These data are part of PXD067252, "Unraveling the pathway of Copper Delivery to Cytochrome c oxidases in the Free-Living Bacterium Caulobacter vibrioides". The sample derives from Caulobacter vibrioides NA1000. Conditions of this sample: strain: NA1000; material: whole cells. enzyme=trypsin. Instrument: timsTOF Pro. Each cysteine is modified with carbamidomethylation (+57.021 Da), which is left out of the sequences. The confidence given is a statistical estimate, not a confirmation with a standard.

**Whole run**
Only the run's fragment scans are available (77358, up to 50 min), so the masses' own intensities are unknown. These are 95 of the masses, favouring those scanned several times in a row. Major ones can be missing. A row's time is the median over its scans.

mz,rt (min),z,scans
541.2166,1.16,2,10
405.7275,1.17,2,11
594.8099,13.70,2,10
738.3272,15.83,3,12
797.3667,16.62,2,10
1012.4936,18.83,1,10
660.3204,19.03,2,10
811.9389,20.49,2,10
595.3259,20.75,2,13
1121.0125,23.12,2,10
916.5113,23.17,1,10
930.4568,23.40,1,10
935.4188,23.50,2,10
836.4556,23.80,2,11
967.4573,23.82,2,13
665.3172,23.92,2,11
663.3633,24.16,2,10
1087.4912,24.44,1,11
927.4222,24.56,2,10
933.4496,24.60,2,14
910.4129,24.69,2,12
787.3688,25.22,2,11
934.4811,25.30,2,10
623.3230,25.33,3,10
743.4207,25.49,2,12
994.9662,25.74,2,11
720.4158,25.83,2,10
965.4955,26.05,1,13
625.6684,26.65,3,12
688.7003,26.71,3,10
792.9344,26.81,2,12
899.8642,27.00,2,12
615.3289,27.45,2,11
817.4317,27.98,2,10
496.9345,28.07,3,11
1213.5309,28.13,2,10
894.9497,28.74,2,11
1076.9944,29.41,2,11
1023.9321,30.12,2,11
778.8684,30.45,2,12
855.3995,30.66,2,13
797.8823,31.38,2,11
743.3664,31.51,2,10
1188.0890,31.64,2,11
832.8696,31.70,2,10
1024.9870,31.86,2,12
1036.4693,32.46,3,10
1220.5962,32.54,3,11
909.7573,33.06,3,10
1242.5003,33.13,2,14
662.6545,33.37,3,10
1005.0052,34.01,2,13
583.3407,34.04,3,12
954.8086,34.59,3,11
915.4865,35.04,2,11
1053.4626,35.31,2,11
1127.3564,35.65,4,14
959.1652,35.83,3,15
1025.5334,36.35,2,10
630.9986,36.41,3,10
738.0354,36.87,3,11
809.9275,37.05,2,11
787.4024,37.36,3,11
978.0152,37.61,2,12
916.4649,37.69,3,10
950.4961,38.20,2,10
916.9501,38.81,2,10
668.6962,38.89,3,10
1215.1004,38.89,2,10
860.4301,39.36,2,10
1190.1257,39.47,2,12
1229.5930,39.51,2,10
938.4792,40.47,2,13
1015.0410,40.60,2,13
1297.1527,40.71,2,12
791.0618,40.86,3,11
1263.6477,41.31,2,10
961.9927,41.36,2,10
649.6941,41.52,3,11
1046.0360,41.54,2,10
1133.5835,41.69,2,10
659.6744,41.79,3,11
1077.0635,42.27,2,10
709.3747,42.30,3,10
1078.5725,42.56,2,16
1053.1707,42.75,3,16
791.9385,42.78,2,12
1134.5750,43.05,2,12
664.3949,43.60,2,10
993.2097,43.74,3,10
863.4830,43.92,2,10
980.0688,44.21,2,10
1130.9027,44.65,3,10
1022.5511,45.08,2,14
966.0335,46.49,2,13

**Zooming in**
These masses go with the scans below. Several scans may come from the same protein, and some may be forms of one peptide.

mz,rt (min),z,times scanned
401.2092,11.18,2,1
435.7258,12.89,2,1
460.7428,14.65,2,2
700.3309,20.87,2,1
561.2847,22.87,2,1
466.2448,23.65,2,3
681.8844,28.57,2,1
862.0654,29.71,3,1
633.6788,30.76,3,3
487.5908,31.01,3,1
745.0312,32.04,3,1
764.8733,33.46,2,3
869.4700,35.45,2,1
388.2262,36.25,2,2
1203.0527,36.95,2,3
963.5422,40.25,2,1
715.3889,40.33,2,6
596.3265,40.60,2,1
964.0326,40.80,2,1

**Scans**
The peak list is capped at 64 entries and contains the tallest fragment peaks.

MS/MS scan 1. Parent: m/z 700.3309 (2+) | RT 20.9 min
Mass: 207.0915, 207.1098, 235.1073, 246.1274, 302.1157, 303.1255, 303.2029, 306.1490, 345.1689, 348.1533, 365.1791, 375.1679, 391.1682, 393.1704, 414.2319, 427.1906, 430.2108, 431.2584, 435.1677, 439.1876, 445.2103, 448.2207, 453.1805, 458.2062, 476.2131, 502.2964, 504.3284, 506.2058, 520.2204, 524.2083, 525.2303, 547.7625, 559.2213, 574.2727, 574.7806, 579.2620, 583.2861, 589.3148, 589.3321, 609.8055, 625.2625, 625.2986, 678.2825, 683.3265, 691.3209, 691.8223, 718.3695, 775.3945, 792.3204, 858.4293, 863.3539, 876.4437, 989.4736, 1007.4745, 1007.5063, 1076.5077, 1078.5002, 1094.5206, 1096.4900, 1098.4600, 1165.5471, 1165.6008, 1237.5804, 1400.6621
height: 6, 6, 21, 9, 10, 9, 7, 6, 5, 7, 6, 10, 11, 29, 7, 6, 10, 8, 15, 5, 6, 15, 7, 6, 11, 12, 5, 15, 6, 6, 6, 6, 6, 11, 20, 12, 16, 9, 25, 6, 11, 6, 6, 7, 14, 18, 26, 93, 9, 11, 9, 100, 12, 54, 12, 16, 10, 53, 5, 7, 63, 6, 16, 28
Top hit: YAASMTGESAQGVK
Confidence: 99%
Protein: Methyl-accepting chemotaxis protein (CCNA_02935, A0A0H3CDH1)
Matched peaks:
207.11	a2
235.11	b2
303.20	y3
306.15	b3
365.18	a4
375.17	b4-H2O
393.17	b4
414.23	y4-NH3
430.21	y9-NH3²⁺
431.26	y4
502.30	y5
506.21	b5-H2O
524.21	b5
547.76	y11²⁺
574.27	y12-H2O²⁺
583.29	y12²⁺
589.33	y6
625.26	b6
691.32	parent-H2O²⁺
691.82	parent-NH3²⁺
718.37	y7
775.39	y8
858.43	y9-H2O
876.44	y9
989.47	y10-H2O
1007.47	y10
1076.51	y11-H2O
1094.52	y11
1165.55	y12

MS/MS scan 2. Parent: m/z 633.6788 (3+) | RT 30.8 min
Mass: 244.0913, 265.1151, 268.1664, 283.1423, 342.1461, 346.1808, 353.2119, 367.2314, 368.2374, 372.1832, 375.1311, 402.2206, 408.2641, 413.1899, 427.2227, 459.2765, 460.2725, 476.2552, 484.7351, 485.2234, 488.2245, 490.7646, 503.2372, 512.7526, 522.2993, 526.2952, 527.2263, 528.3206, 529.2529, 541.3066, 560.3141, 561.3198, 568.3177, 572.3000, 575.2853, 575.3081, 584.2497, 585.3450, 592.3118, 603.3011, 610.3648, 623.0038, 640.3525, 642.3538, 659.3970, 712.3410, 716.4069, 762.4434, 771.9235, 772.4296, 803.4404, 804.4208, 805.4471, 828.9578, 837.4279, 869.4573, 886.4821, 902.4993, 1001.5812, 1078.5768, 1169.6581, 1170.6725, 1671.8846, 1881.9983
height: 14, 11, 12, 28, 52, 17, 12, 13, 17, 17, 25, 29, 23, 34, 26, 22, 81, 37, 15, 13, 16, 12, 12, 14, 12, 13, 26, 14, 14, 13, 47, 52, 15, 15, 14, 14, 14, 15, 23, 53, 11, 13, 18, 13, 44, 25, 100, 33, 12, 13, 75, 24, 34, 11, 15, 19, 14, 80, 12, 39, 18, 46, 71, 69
Top hit: QVMADGKPAVVSGVTLNGR
Confidence: 99%
Protein: Methyl-accepting chemotaxis protein (CCNA_02935, A0A0H3CDH1)
Matched peaks:
244.09	int ADG
268.17	int PAV
342.15	b3-NH3
346.18	y3
367.23	int PAVV
375.13	int MADG
402.22	y8²⁺
413.19	b4-NH3
459.28	y4
527.23	b5-H2O
560.31	y5
584.25	b6-H2O
585.35	y12²⁺
592.31	b12²⁺
642.35	y6-NH3
712.34	b7-H2O
716.41	y7
803.44	y8
902.50	y9
1001.58	y10
1078.58	b11-H2O
1169.66	y12
1671.88	y17

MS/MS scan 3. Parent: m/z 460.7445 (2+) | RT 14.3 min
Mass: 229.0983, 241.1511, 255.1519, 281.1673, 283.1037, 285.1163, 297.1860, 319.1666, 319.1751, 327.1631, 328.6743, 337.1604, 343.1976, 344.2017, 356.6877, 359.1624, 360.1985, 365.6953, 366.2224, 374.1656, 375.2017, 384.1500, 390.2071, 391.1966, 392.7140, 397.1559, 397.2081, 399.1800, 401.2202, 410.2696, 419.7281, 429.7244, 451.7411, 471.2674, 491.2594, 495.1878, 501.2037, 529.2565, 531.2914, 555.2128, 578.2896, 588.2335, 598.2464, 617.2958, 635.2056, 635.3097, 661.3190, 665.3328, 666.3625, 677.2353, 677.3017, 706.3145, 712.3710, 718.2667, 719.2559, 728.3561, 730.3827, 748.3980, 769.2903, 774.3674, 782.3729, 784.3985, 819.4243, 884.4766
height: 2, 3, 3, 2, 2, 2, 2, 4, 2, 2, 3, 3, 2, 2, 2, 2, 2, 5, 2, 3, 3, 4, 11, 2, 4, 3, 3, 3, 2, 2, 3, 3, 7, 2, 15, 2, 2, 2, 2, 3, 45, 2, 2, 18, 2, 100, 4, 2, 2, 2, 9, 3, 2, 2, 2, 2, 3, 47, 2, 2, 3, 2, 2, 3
Top hit: TALGSTASGR
Confidence: 99%
Protein: Methyl-accepting chemotaxis protein (CCNA_02935, A0A0H3CDH1)
Matched peaks:
319.18	y3
343.20	b4
365.70	y8-H2O²⁺
390.21	y4
401.22	y9-H2O²⁺
451.74	parent-H2O²⁺
491.26	y5
578.29	y6
617.30	y7-H2O
635.31	y7
728.36	b9-H2O
730.38	y8-H2O
748.40	y8
819.42	y9

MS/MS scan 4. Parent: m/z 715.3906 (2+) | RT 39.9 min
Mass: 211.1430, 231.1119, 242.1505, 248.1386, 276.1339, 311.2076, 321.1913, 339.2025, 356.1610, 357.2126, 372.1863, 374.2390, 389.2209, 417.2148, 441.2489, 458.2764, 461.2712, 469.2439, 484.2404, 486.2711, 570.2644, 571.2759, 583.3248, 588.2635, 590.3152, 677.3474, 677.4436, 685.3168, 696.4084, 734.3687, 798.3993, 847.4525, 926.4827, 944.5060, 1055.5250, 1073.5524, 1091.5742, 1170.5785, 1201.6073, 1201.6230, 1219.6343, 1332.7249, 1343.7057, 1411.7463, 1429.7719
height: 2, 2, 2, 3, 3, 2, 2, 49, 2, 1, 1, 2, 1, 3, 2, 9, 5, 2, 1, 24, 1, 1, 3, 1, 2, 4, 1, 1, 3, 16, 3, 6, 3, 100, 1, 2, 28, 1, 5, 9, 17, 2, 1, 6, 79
Top hit: none found

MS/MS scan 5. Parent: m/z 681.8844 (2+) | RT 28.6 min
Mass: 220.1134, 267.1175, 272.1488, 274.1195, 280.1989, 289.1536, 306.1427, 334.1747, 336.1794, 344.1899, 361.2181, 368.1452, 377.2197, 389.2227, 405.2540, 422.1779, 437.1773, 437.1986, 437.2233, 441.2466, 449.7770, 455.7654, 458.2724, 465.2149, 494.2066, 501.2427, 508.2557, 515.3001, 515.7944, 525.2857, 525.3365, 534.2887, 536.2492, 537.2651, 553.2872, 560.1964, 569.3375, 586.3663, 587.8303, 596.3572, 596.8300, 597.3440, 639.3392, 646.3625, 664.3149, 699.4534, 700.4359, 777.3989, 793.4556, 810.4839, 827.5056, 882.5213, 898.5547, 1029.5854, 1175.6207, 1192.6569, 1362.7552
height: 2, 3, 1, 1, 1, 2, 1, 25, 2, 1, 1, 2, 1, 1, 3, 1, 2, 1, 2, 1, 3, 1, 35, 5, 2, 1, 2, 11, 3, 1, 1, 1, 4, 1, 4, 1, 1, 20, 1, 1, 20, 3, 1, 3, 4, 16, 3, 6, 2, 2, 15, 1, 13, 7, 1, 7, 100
Top hit: AVYMAQLKPVSR
Confidence: 99%
Protein: Methyl-accepting chemotaxis protein (CCNA_02935, A0A0H3CDH1)
Matched peaks:
334.17	b3
344.19	y3-NH3
361.22	y3
405.25	y7-H2O²⁺
437.22	a4
441.25	y4-NH3
449.78	y8²⁺
458.27	y4
465.21	b4
494.21	int YMAQ
508.26	a5
515.30	y9²⁺
536.25	b5
569.34	y5-NH3
586.37	y5
587.83	y10-H2O²⁺
596.83	y10²⁺
646.36	y11²⁺
664.31	b6
699.45	y6
777.40	b7
810.48	y7-NH3
827.51	y7
898.55	y8
1029.59	y9
1175.62	y10-NH3
1192.66	y10
1362.76	parent

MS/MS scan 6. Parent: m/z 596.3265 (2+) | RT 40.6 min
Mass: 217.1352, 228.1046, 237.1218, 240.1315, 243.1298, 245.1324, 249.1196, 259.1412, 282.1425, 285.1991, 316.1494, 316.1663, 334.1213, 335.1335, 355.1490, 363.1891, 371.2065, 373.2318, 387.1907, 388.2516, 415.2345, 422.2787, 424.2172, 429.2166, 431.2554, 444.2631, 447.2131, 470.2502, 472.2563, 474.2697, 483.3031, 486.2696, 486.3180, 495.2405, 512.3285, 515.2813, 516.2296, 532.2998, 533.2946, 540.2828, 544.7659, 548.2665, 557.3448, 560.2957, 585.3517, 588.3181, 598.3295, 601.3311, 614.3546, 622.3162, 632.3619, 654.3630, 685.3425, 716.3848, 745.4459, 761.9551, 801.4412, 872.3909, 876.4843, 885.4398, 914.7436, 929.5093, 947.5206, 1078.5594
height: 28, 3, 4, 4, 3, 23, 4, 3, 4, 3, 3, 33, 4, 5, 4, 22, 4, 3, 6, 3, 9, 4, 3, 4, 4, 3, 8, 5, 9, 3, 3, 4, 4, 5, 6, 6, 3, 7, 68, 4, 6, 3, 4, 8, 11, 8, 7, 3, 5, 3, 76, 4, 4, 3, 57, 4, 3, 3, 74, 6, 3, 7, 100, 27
Top hit: LMAMLVGLSEK
Confidence: 99%
Protein: Acetylornithine deacetylase (CCNA_03746, A0A0H3CFT4)
Matched peaks:
217.14	a2
245.13	b2
316.17	b3
363.19	y3
373.23	y7²⁺
387.19	int GLSE
447.21	b4
474.27	y9²⁺
515.28	y5-H2O
532.30	a5
533.29	y5
560.30	b5
614.35	y6-H2O
632.36	y6
716.38	b7
745.45	y7
876.48	y8
929.51	y9-H2O
947.52	y9
1078.56	y10

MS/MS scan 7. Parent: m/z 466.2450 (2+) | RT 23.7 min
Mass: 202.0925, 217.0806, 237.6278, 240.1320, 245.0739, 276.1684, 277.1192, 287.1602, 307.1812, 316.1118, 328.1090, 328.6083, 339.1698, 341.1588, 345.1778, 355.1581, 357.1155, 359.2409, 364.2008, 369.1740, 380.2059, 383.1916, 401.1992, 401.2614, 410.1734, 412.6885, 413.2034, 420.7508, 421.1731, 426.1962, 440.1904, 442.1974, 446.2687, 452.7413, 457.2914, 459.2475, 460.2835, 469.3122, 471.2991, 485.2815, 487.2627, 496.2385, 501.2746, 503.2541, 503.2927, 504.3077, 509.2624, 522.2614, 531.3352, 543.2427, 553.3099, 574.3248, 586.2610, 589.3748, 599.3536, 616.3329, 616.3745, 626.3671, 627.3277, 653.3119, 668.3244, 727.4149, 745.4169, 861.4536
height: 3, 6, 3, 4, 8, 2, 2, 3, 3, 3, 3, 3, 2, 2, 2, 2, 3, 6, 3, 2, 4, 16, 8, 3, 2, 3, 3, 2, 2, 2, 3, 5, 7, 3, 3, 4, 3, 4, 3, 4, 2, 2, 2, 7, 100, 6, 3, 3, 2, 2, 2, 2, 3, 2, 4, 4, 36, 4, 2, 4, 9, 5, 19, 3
Top hit: ADEIGSIAR
Confidence: 99%
Protein: Methyl-accepting chemotaxis protein (CCNA_02935, A0A0H3CDH1)
Matched peaks:
217.08	int DE-CO
245.07	int DE
316.11	b3
359.24	y3
446.27	y4
485.28	y5-H2O
503.29	y5
599.35	y6-NH3
616.37	y6
668.32	b7-H2O
727.41	y7-H2O
745.42	y7

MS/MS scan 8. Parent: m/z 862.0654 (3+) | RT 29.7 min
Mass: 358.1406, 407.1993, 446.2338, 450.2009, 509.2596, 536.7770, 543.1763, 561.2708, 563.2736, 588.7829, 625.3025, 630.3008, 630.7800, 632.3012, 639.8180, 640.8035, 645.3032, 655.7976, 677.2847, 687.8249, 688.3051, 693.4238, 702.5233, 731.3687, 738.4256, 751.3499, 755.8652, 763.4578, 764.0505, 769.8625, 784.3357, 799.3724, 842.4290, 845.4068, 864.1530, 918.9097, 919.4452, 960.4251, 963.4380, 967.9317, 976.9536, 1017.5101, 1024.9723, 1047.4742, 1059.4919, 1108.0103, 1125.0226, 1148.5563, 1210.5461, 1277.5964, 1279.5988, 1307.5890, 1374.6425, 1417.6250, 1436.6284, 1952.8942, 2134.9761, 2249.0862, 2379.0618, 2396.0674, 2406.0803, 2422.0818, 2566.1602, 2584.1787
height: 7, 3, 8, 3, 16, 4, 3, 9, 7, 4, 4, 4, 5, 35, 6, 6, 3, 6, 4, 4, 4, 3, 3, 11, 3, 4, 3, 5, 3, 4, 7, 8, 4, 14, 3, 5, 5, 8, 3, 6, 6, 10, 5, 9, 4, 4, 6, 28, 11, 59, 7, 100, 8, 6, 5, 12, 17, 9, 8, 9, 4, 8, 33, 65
Top hit: TSFNSGRPAVMEPYSDNVADGGGQK
Confidence: 99%
Protein: Methyl-accepting chemotaxis protein (CCNA_02935, A0A0H3CDH1)
Matched peaks:
358.14	int MEP
446.23	y5
450.20	b4
509.26	b10²⁺
561.27	y6
625.30	int PAVMEP
630.30	b12-H2O²⁺
630.78	b12-NH3²⁺
632.30	y7
645.30	y13-H2O²⁺
687.82	b13²⁺
731.37	y8
784.34	y15²⁺
799.37	y23³⁺
845.41	y9
918.91	b17-NH3²⁺
960.43	y10
967.93	b18-H2O²⁺
976.95	b18²⁺
1017.51	b10
1047.47	y11
1059.49	y21-NH3²⁺
1125.02	y22²⁺
1148.56	b11
1210.55	y12
1277.60	b12
1307.59	y13
1374.64	b13
1436.63	y14
1952.89	b18
2134.98	y21
2379.06	y23-NH3
2396.07	y23
2584.18	parent

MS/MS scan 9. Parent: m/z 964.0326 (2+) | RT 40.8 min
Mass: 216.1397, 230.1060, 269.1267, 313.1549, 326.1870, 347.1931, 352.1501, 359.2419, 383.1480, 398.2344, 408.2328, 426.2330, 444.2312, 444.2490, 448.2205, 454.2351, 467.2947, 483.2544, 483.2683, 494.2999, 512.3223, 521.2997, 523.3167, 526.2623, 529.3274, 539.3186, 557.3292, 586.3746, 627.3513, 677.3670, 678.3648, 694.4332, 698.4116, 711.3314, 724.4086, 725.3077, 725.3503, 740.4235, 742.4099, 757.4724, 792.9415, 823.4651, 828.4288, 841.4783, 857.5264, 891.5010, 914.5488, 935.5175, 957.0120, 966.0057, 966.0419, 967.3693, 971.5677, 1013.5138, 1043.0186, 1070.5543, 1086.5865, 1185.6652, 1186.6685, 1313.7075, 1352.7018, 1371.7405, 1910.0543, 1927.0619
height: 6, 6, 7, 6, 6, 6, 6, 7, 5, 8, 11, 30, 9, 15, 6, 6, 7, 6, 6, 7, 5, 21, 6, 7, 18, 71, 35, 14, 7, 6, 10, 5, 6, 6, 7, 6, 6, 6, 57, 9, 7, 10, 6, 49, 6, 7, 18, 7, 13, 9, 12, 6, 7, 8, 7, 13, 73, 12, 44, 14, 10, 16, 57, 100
Top hit: GATLTIGQVN(+0.98)GGTAVNILAR
Confidence: 99%
Protein: Acetylornithine deacetylase (CCNA_03746, A0A0H3CFT4)
Matched peaks:
359.24	y3
426.23	b5-H2O
444.25	b5
539.32	b6-H2O
557.33	b6
586.37	y5
677.37	y14-NH3²⁺
724.41	b8-H2O
742.41	b8
792.94	y16²⁺
823.47	b9-H2O
841.48	b9
857.53	y8
891.50	y18-NH3²⁺
914.55	y9
935.52	y19²⁺
971.57	y10
1013.51	b11
1070.55	b12
1086.59	y11
1185.67	y12
1313.71	y13
1927.06	parent

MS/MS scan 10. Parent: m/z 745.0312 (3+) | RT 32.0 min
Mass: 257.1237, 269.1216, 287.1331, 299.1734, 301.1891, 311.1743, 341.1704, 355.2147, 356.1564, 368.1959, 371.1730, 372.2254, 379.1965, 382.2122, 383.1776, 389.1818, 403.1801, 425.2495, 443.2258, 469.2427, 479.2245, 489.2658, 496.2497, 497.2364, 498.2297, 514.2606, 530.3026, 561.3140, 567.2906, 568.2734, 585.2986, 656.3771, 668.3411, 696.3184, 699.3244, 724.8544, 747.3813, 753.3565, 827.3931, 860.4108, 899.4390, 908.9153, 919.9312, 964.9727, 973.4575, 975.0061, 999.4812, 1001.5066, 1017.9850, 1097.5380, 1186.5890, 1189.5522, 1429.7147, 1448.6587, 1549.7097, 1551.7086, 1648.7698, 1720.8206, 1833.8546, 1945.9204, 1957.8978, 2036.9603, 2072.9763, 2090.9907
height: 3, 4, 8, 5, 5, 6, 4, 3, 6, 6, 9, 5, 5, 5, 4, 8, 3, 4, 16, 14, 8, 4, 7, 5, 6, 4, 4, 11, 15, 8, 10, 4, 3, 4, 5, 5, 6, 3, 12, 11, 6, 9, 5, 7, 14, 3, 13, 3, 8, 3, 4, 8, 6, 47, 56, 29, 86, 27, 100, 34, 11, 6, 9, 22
Top hit: AAGSLNAVTGAMGGAAADADETRR
Confidence: 90%
Protein: Methyl-accepting chemotaxis protein (CCNA_02935, A0A0H3CDH1)
Matched peaks:
257.12	int GGAA
269.12	b4-H2O
287.13	b4
299.17	int LNA
382.21	b5-H2O
496.25	b6-H2O
497.24	b6-NH3
514.26	b6
561.31	y4
567.29	b7-H2O
568.27	b7-NH3
585.30	b7
696.32	y14²⁺
747.38	y6
860.41	y18²⁺
908.92	y19-NH3²⁺
964.97	y20-H2O²⁺
1189.55	y12
1448.66	y15
1549.71	y16
1648.77	y17
1833.85	y19
2072.98	y22-H2O
2090.99	y22

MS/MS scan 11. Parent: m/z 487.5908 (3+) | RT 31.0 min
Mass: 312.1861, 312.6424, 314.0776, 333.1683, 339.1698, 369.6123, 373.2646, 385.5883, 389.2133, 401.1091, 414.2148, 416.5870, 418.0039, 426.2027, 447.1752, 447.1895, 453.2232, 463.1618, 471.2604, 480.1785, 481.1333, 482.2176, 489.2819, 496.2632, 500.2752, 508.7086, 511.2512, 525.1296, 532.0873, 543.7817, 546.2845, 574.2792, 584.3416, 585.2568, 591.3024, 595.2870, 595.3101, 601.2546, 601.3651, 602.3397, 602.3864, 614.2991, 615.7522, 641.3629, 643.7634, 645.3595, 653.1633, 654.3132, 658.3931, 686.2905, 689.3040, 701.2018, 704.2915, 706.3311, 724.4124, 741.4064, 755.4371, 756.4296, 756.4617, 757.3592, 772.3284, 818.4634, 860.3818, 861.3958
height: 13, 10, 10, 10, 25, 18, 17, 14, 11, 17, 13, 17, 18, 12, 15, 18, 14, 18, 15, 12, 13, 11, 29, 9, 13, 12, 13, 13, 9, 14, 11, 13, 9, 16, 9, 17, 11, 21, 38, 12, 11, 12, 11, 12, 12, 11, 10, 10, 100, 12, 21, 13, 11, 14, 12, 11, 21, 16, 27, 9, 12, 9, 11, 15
Top hit: MKPYADPGLDVVR
Confidence: 90%
Protein: Methyl-accepting chemotaxis protein (CCNA_02935, A0A0H3CDH1)
Matched peaks:
373.26	y3
447.19	int PYAD
471.26	y9²⁺
543.78	y10-H2O²⁺
574.28	b5-NH3
584.34	y5-NH3
591.30	b5
601.37	y5
641.36	y6-NH3
658.39	y6
689.30	b6-NH3
706.33	b6
755.44	y7
860.38	b8

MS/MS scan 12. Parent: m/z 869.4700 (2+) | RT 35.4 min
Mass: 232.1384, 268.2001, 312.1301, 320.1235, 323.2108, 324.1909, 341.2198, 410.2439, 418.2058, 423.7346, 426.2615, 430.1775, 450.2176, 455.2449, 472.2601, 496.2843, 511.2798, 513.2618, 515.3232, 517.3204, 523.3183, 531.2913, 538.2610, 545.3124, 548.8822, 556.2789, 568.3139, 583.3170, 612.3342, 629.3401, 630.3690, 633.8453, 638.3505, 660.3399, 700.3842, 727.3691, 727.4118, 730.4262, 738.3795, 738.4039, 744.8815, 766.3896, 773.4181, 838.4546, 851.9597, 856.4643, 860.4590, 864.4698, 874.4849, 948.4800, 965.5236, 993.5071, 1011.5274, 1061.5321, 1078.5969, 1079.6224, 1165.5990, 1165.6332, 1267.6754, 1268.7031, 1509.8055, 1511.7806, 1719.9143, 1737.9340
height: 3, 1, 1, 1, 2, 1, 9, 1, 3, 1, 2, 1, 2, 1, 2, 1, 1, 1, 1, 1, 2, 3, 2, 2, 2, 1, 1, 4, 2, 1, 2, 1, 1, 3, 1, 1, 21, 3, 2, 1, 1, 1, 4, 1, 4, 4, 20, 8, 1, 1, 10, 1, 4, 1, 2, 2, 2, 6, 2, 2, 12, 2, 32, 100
Top hit: QVLMTSITHPVIADGR
Confidence: 99%
Protein: Methyl-accepting chemotaxis protein (CCNA_02935, A0A0H3CDH1)
Matched peaks:
232.14	y2
323.21	b3-H2O
324.19	b3-NH3
341.22	b3
418.21	y4
423.73	y8-H2O²⁺
472.26	b4
531.29	y5
556.28	b5-NH3
583.32	y11²⁺
630.37	y6
633.85	y12²⁺
660.34	b6
727.41	y7
773.42	b7
856.46	b8-H2O
860.46	parent-H2O²⁺
864.47	y8
874.48	b8
948.48	y9-NH3
965.52	y9
993.51	b9-H2O
1011.53	b9
1078.60	y10
1165.63	y11
1737.93	parent

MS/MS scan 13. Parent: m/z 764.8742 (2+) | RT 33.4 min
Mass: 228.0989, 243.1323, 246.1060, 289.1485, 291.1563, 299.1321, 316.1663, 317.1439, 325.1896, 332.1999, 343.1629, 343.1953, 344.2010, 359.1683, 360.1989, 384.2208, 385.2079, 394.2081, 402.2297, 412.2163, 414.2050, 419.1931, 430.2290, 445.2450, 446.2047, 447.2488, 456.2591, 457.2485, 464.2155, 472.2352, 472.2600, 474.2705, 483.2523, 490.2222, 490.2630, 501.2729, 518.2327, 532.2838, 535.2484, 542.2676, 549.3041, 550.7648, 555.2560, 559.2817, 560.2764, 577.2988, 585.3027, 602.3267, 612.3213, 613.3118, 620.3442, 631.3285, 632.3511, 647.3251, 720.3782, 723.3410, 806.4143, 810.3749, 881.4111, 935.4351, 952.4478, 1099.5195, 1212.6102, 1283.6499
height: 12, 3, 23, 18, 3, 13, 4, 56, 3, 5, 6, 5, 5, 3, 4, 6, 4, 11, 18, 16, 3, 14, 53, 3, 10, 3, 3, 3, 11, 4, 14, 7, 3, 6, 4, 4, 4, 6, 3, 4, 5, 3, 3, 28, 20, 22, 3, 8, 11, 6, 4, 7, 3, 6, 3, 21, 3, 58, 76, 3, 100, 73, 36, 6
Top hit: SSAALFAASYEAGQR
Confidence: 99%
Protein: Methyl-accepting chemotaxis protein (CCNA_02935, A0A0H3CDH1)
Matched peaks:
228.10	b3-H2O
246.11	b3
289.15	a4
299.13	b4-H2O
317.14	b4
343.20	int SAAL
360.20	y3
412.22	b5-H2O
414.21	y4-NH3
430.23	b5
542.27	y5-H2O
549.30	a6
559.28	b6-H2O
560.28	y5
577.30	b6
723.34	y6
806.41	b9
810.37	y7
881.41	y8
952.45	y9
1099.52	y10
1212.61	y11
1283.65	y12

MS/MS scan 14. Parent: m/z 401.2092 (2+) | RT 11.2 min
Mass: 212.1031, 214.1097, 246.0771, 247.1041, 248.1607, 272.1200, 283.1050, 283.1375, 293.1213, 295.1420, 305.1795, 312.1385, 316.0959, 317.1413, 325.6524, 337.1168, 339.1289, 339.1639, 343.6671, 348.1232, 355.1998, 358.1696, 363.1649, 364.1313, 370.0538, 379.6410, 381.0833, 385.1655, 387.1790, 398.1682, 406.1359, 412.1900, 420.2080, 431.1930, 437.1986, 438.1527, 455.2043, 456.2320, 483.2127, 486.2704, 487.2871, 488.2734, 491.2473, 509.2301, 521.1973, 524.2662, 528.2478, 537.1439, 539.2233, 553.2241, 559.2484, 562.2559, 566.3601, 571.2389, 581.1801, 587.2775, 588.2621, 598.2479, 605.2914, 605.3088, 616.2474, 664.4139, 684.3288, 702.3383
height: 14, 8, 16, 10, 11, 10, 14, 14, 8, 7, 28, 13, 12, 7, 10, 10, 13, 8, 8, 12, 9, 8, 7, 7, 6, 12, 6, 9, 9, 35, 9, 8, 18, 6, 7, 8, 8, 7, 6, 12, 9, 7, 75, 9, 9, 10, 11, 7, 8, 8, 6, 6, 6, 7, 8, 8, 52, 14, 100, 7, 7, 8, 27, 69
Top hit: VPNADGTK
Confidence: 99%
Protein: Acetylornithine deacetylase (CCNA_03746, A0A0H3CFT4)
Matched peaks:
212.10	int PN
248.16	y2
283.14	int PNA
305.18	y3
398.17	int PNAD
420.21	y4
491.25	y5
587.28	y6-H2O
588.26	y6-NH3
605.29	y6
684.33	y7-H2O
702.34	y7

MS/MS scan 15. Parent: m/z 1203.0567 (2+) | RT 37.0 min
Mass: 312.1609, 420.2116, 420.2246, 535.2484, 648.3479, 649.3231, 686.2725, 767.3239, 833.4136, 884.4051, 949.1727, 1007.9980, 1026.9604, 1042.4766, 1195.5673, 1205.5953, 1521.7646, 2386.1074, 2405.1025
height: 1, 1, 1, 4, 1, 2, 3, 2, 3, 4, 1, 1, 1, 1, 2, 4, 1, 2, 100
Top hit: GEADQGGAVVGEAAQTMGQIDASSR
Confidence: 60%
Protein: Methyl-accepting chemotaxis protein (CCNA_02935, A0A0H3CDH1), if the peptide is right
Matched peaks:
420.22	y4
535.25	y5
686.27	b8
767.32	b9-H2O
833.41	y8
884.41	b10
1008.00	y21-H2O²⁺
2405.10	parent

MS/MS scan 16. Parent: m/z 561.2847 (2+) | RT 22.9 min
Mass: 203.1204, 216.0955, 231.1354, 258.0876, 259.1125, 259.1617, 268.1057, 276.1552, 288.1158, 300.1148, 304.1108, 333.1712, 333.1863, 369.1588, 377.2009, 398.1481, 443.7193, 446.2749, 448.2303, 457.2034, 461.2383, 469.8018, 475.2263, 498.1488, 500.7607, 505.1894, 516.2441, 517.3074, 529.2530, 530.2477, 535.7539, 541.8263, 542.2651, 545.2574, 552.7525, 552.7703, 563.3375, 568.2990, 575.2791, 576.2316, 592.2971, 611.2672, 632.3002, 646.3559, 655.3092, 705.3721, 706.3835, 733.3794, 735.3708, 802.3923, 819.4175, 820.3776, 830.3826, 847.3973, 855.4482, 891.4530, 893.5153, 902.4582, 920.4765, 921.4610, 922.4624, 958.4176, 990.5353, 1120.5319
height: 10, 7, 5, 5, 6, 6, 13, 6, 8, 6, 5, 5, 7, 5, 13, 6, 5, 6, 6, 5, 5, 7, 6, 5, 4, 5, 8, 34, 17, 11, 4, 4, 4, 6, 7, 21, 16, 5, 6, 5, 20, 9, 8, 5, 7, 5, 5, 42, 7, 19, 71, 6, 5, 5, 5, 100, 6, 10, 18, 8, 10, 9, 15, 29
Top hit: MVASSEALSAR
Confidence: 99%
Protein: Acetylornithine deacetylase (CCNA_03746, A0A0H3CFT4)
Matched peaks:
203.12	a2
259.16	y5²⁺
333.19	y3
446.27	y4
517.31	y5
552.77	parent-NH3²⁺
646.36	y6
733.38	y7
802.39	y8-H2O
891.45	y9
990.54	y10

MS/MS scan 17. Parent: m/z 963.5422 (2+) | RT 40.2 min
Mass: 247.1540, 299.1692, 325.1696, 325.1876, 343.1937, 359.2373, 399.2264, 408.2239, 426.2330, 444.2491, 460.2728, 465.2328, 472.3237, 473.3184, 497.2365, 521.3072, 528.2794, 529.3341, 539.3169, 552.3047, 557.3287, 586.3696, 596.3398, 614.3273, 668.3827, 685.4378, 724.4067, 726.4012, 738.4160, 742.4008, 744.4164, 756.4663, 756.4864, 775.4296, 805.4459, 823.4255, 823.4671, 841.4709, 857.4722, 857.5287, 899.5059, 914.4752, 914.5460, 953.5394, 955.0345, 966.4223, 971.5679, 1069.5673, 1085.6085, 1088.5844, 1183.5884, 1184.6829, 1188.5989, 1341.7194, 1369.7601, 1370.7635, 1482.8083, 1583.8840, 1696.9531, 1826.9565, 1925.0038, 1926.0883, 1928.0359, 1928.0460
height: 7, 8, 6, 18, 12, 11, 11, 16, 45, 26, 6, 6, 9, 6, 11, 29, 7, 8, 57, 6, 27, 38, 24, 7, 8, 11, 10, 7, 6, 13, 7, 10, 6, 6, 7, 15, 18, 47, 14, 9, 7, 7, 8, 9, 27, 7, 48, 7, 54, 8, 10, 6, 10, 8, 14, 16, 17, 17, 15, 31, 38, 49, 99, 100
Compared with scan 9, this peptide measures about 0.98 Da lighter. The peaks in common include scan 9's b6, b8, b9, y3, y5, y8, y9 and y10. Shifted by that mass: that scan's b12 to 1069.57, y11 to 1085.61, y12 to 1184.68.
Top hit: GATLTIGQVNGGTAVNILAR
Confidence: 99%
Protein: Acetylornithine deacetylase (CCNA_03746, A0A0H3CFT4)
Matched peaks:
299.17	int IGQ
325.19	b4-H2O
343.19	b4
359.24	y3
426.23	b5-H2O
444.25	b5
472.32	y4
529.33	a6
539.32	b6-H2O
557.33	b6
586.37	y5
596.34	b7-H2O
685.44	y6
724.41	b8-H2O
742.40	b8
756.47	y7
823.47	b9-H2O
841.47	b9
857.53	y8
899.51	y18²⁺
914.55	y9
953.54	y10-H2O
955.03	parent-NH3²⁺
971.57	y10
1069.57	b12
1085.61	y11
1184.68	y12
1369.76	y14
1370.76	y14 13C
1583.88	y16
1696.95	y17
1926.09	parent

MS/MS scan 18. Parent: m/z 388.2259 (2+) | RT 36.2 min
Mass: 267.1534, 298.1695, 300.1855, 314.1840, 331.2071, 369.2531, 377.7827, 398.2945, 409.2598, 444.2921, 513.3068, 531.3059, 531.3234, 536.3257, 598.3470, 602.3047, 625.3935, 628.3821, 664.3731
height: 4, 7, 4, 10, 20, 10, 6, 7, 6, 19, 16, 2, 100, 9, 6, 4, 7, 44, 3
Top hit: LMSLVGR
Confidence: 70%
Protein: Methyl-accepting chemotaxis protein (CCNA_02935, A0A0H3CDH1), if the peptide is right
Matched peaks:
314.18	y3-NH3
331.21	y3
444.29	y4
513.31	y5-H2O
531.32	y5

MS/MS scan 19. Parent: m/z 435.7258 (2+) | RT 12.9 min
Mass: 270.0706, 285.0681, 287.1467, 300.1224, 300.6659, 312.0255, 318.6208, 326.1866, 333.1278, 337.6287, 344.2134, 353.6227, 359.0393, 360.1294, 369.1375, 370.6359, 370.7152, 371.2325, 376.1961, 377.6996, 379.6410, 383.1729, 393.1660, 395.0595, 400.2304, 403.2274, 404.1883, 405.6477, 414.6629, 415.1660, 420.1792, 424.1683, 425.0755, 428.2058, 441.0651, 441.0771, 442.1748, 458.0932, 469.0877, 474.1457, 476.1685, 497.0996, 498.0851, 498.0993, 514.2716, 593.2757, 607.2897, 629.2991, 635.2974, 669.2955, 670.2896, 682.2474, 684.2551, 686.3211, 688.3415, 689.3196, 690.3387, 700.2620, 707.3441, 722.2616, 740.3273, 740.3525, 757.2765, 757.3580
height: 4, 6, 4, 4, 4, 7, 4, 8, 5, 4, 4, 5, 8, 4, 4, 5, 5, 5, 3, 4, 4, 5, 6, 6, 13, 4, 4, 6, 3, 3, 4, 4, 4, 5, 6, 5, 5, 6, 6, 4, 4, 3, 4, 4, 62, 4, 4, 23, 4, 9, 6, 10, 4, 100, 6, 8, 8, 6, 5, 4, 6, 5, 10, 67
Top hit: LAGDNGPAR
Confidence: 99%
Protein: Acetylornithine deacetylase (CCNA_03746, A0A0H3CFT4)
Matched peaks:
400.23	y4
514.27	y5
629.30	y6
669.30	y7-NH3
686.32	y7
740.33	y8-NH3
757.36	y8

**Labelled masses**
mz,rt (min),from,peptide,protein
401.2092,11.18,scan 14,VPNADGTK,Acetylornithine deacetylase (A0A0H3CFT4)
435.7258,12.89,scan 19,LAGDNGPAR,Acetylornithine deacetylase (A0A0H3CFT4)
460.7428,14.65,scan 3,TALGSTASGR,Methyl-accepting chemotaxis protein (A0A0H3CDH1)
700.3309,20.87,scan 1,YAASMTGESAQGVK,Methyl-accepting chemotaxis protein (A0A0H3CDH1)
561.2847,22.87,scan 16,MVASSEALSAR,Acetylornithine deacetylase (A0A0H3CFT4)
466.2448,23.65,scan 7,ADEIGSIAR,Methyl-accepting chemotaxis protein (A0A0H3CDH1)
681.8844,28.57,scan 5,AVYMAQLKPVSR,Methyl-accepting chemotaxis protein (A0A0H3CDH1)
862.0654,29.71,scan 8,TSFNSGRPAVMEPYSDNVADGGGQK,Methyl-accepting chemotaxis protein (A0A0H3CDH1)
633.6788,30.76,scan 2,QVMADGKPAVVSGVTLNGR,Methyl-accepting chemotaxis protein (A0A0H3CDH1)
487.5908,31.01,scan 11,MKPYADPGLDVVR,Methyl-accepting chemotaxis protein (A0A0H3CDH1)
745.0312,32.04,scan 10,AAGSLNAVTGAMGGAAADADETRR,Methyl-accepting chemotaxis protein (A0A0H3CDH1)
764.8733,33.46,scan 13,SSAALFAASYEAGQR,Methyl-accepting chemotaxis protein (A0A0H3CDH1)
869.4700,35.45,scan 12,QVLMTSITHPVIADGR,Methyl-accepting chemotaxis protein (A0A0H3CDH1)
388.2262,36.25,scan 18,LMSLVGR (uncertain),"Methyl-accepting chemotaxis protein (A0A0H3CDH1), if the peptide is right"
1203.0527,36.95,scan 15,GEADQGGAVVGEAAQTMGQIDASSR (uncertain),"Methyl-accepting chemotaxis protein (A0A0H3CDH1), if the peptide is right"
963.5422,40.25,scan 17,GATLTIGQVNGGTAVNILAR,Acetylornithine deacetylase (A0A0H3CFT4)
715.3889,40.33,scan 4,no label,-
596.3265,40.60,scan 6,LMAMLVGLSEK,Acetylornithine deacetylase (A0A0H3CFT4)
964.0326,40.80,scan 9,GATLTIGQVN(+0.98)GGTAVNILAR,Acetylornithine deacetylase (A0A0H3CFT4)

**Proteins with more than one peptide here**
- Scans 1, 2, 3, 5, 7, 8, 10, 11, 12 and 13: 10 peptides of Methyl-accepting chemotaxis protein (CCNA_02935, A0A0H3CDH1). These scans cover residues 50-63, 75-89, 92-103, 130-139, 168-208, 256-287, 378-386 and 516-539 of its 737 residues. Scans 15 and 18 may belong here too.
- Scans 6, 9, 14, 16, 17 and 19: 5 peptides of Acetylornithine deacetylase (CCNA_03746, A0A0H3CFT4). These scans cover residues 1-11, 51-58, 213-223, 238-257 and 326-334 of its 391 residues.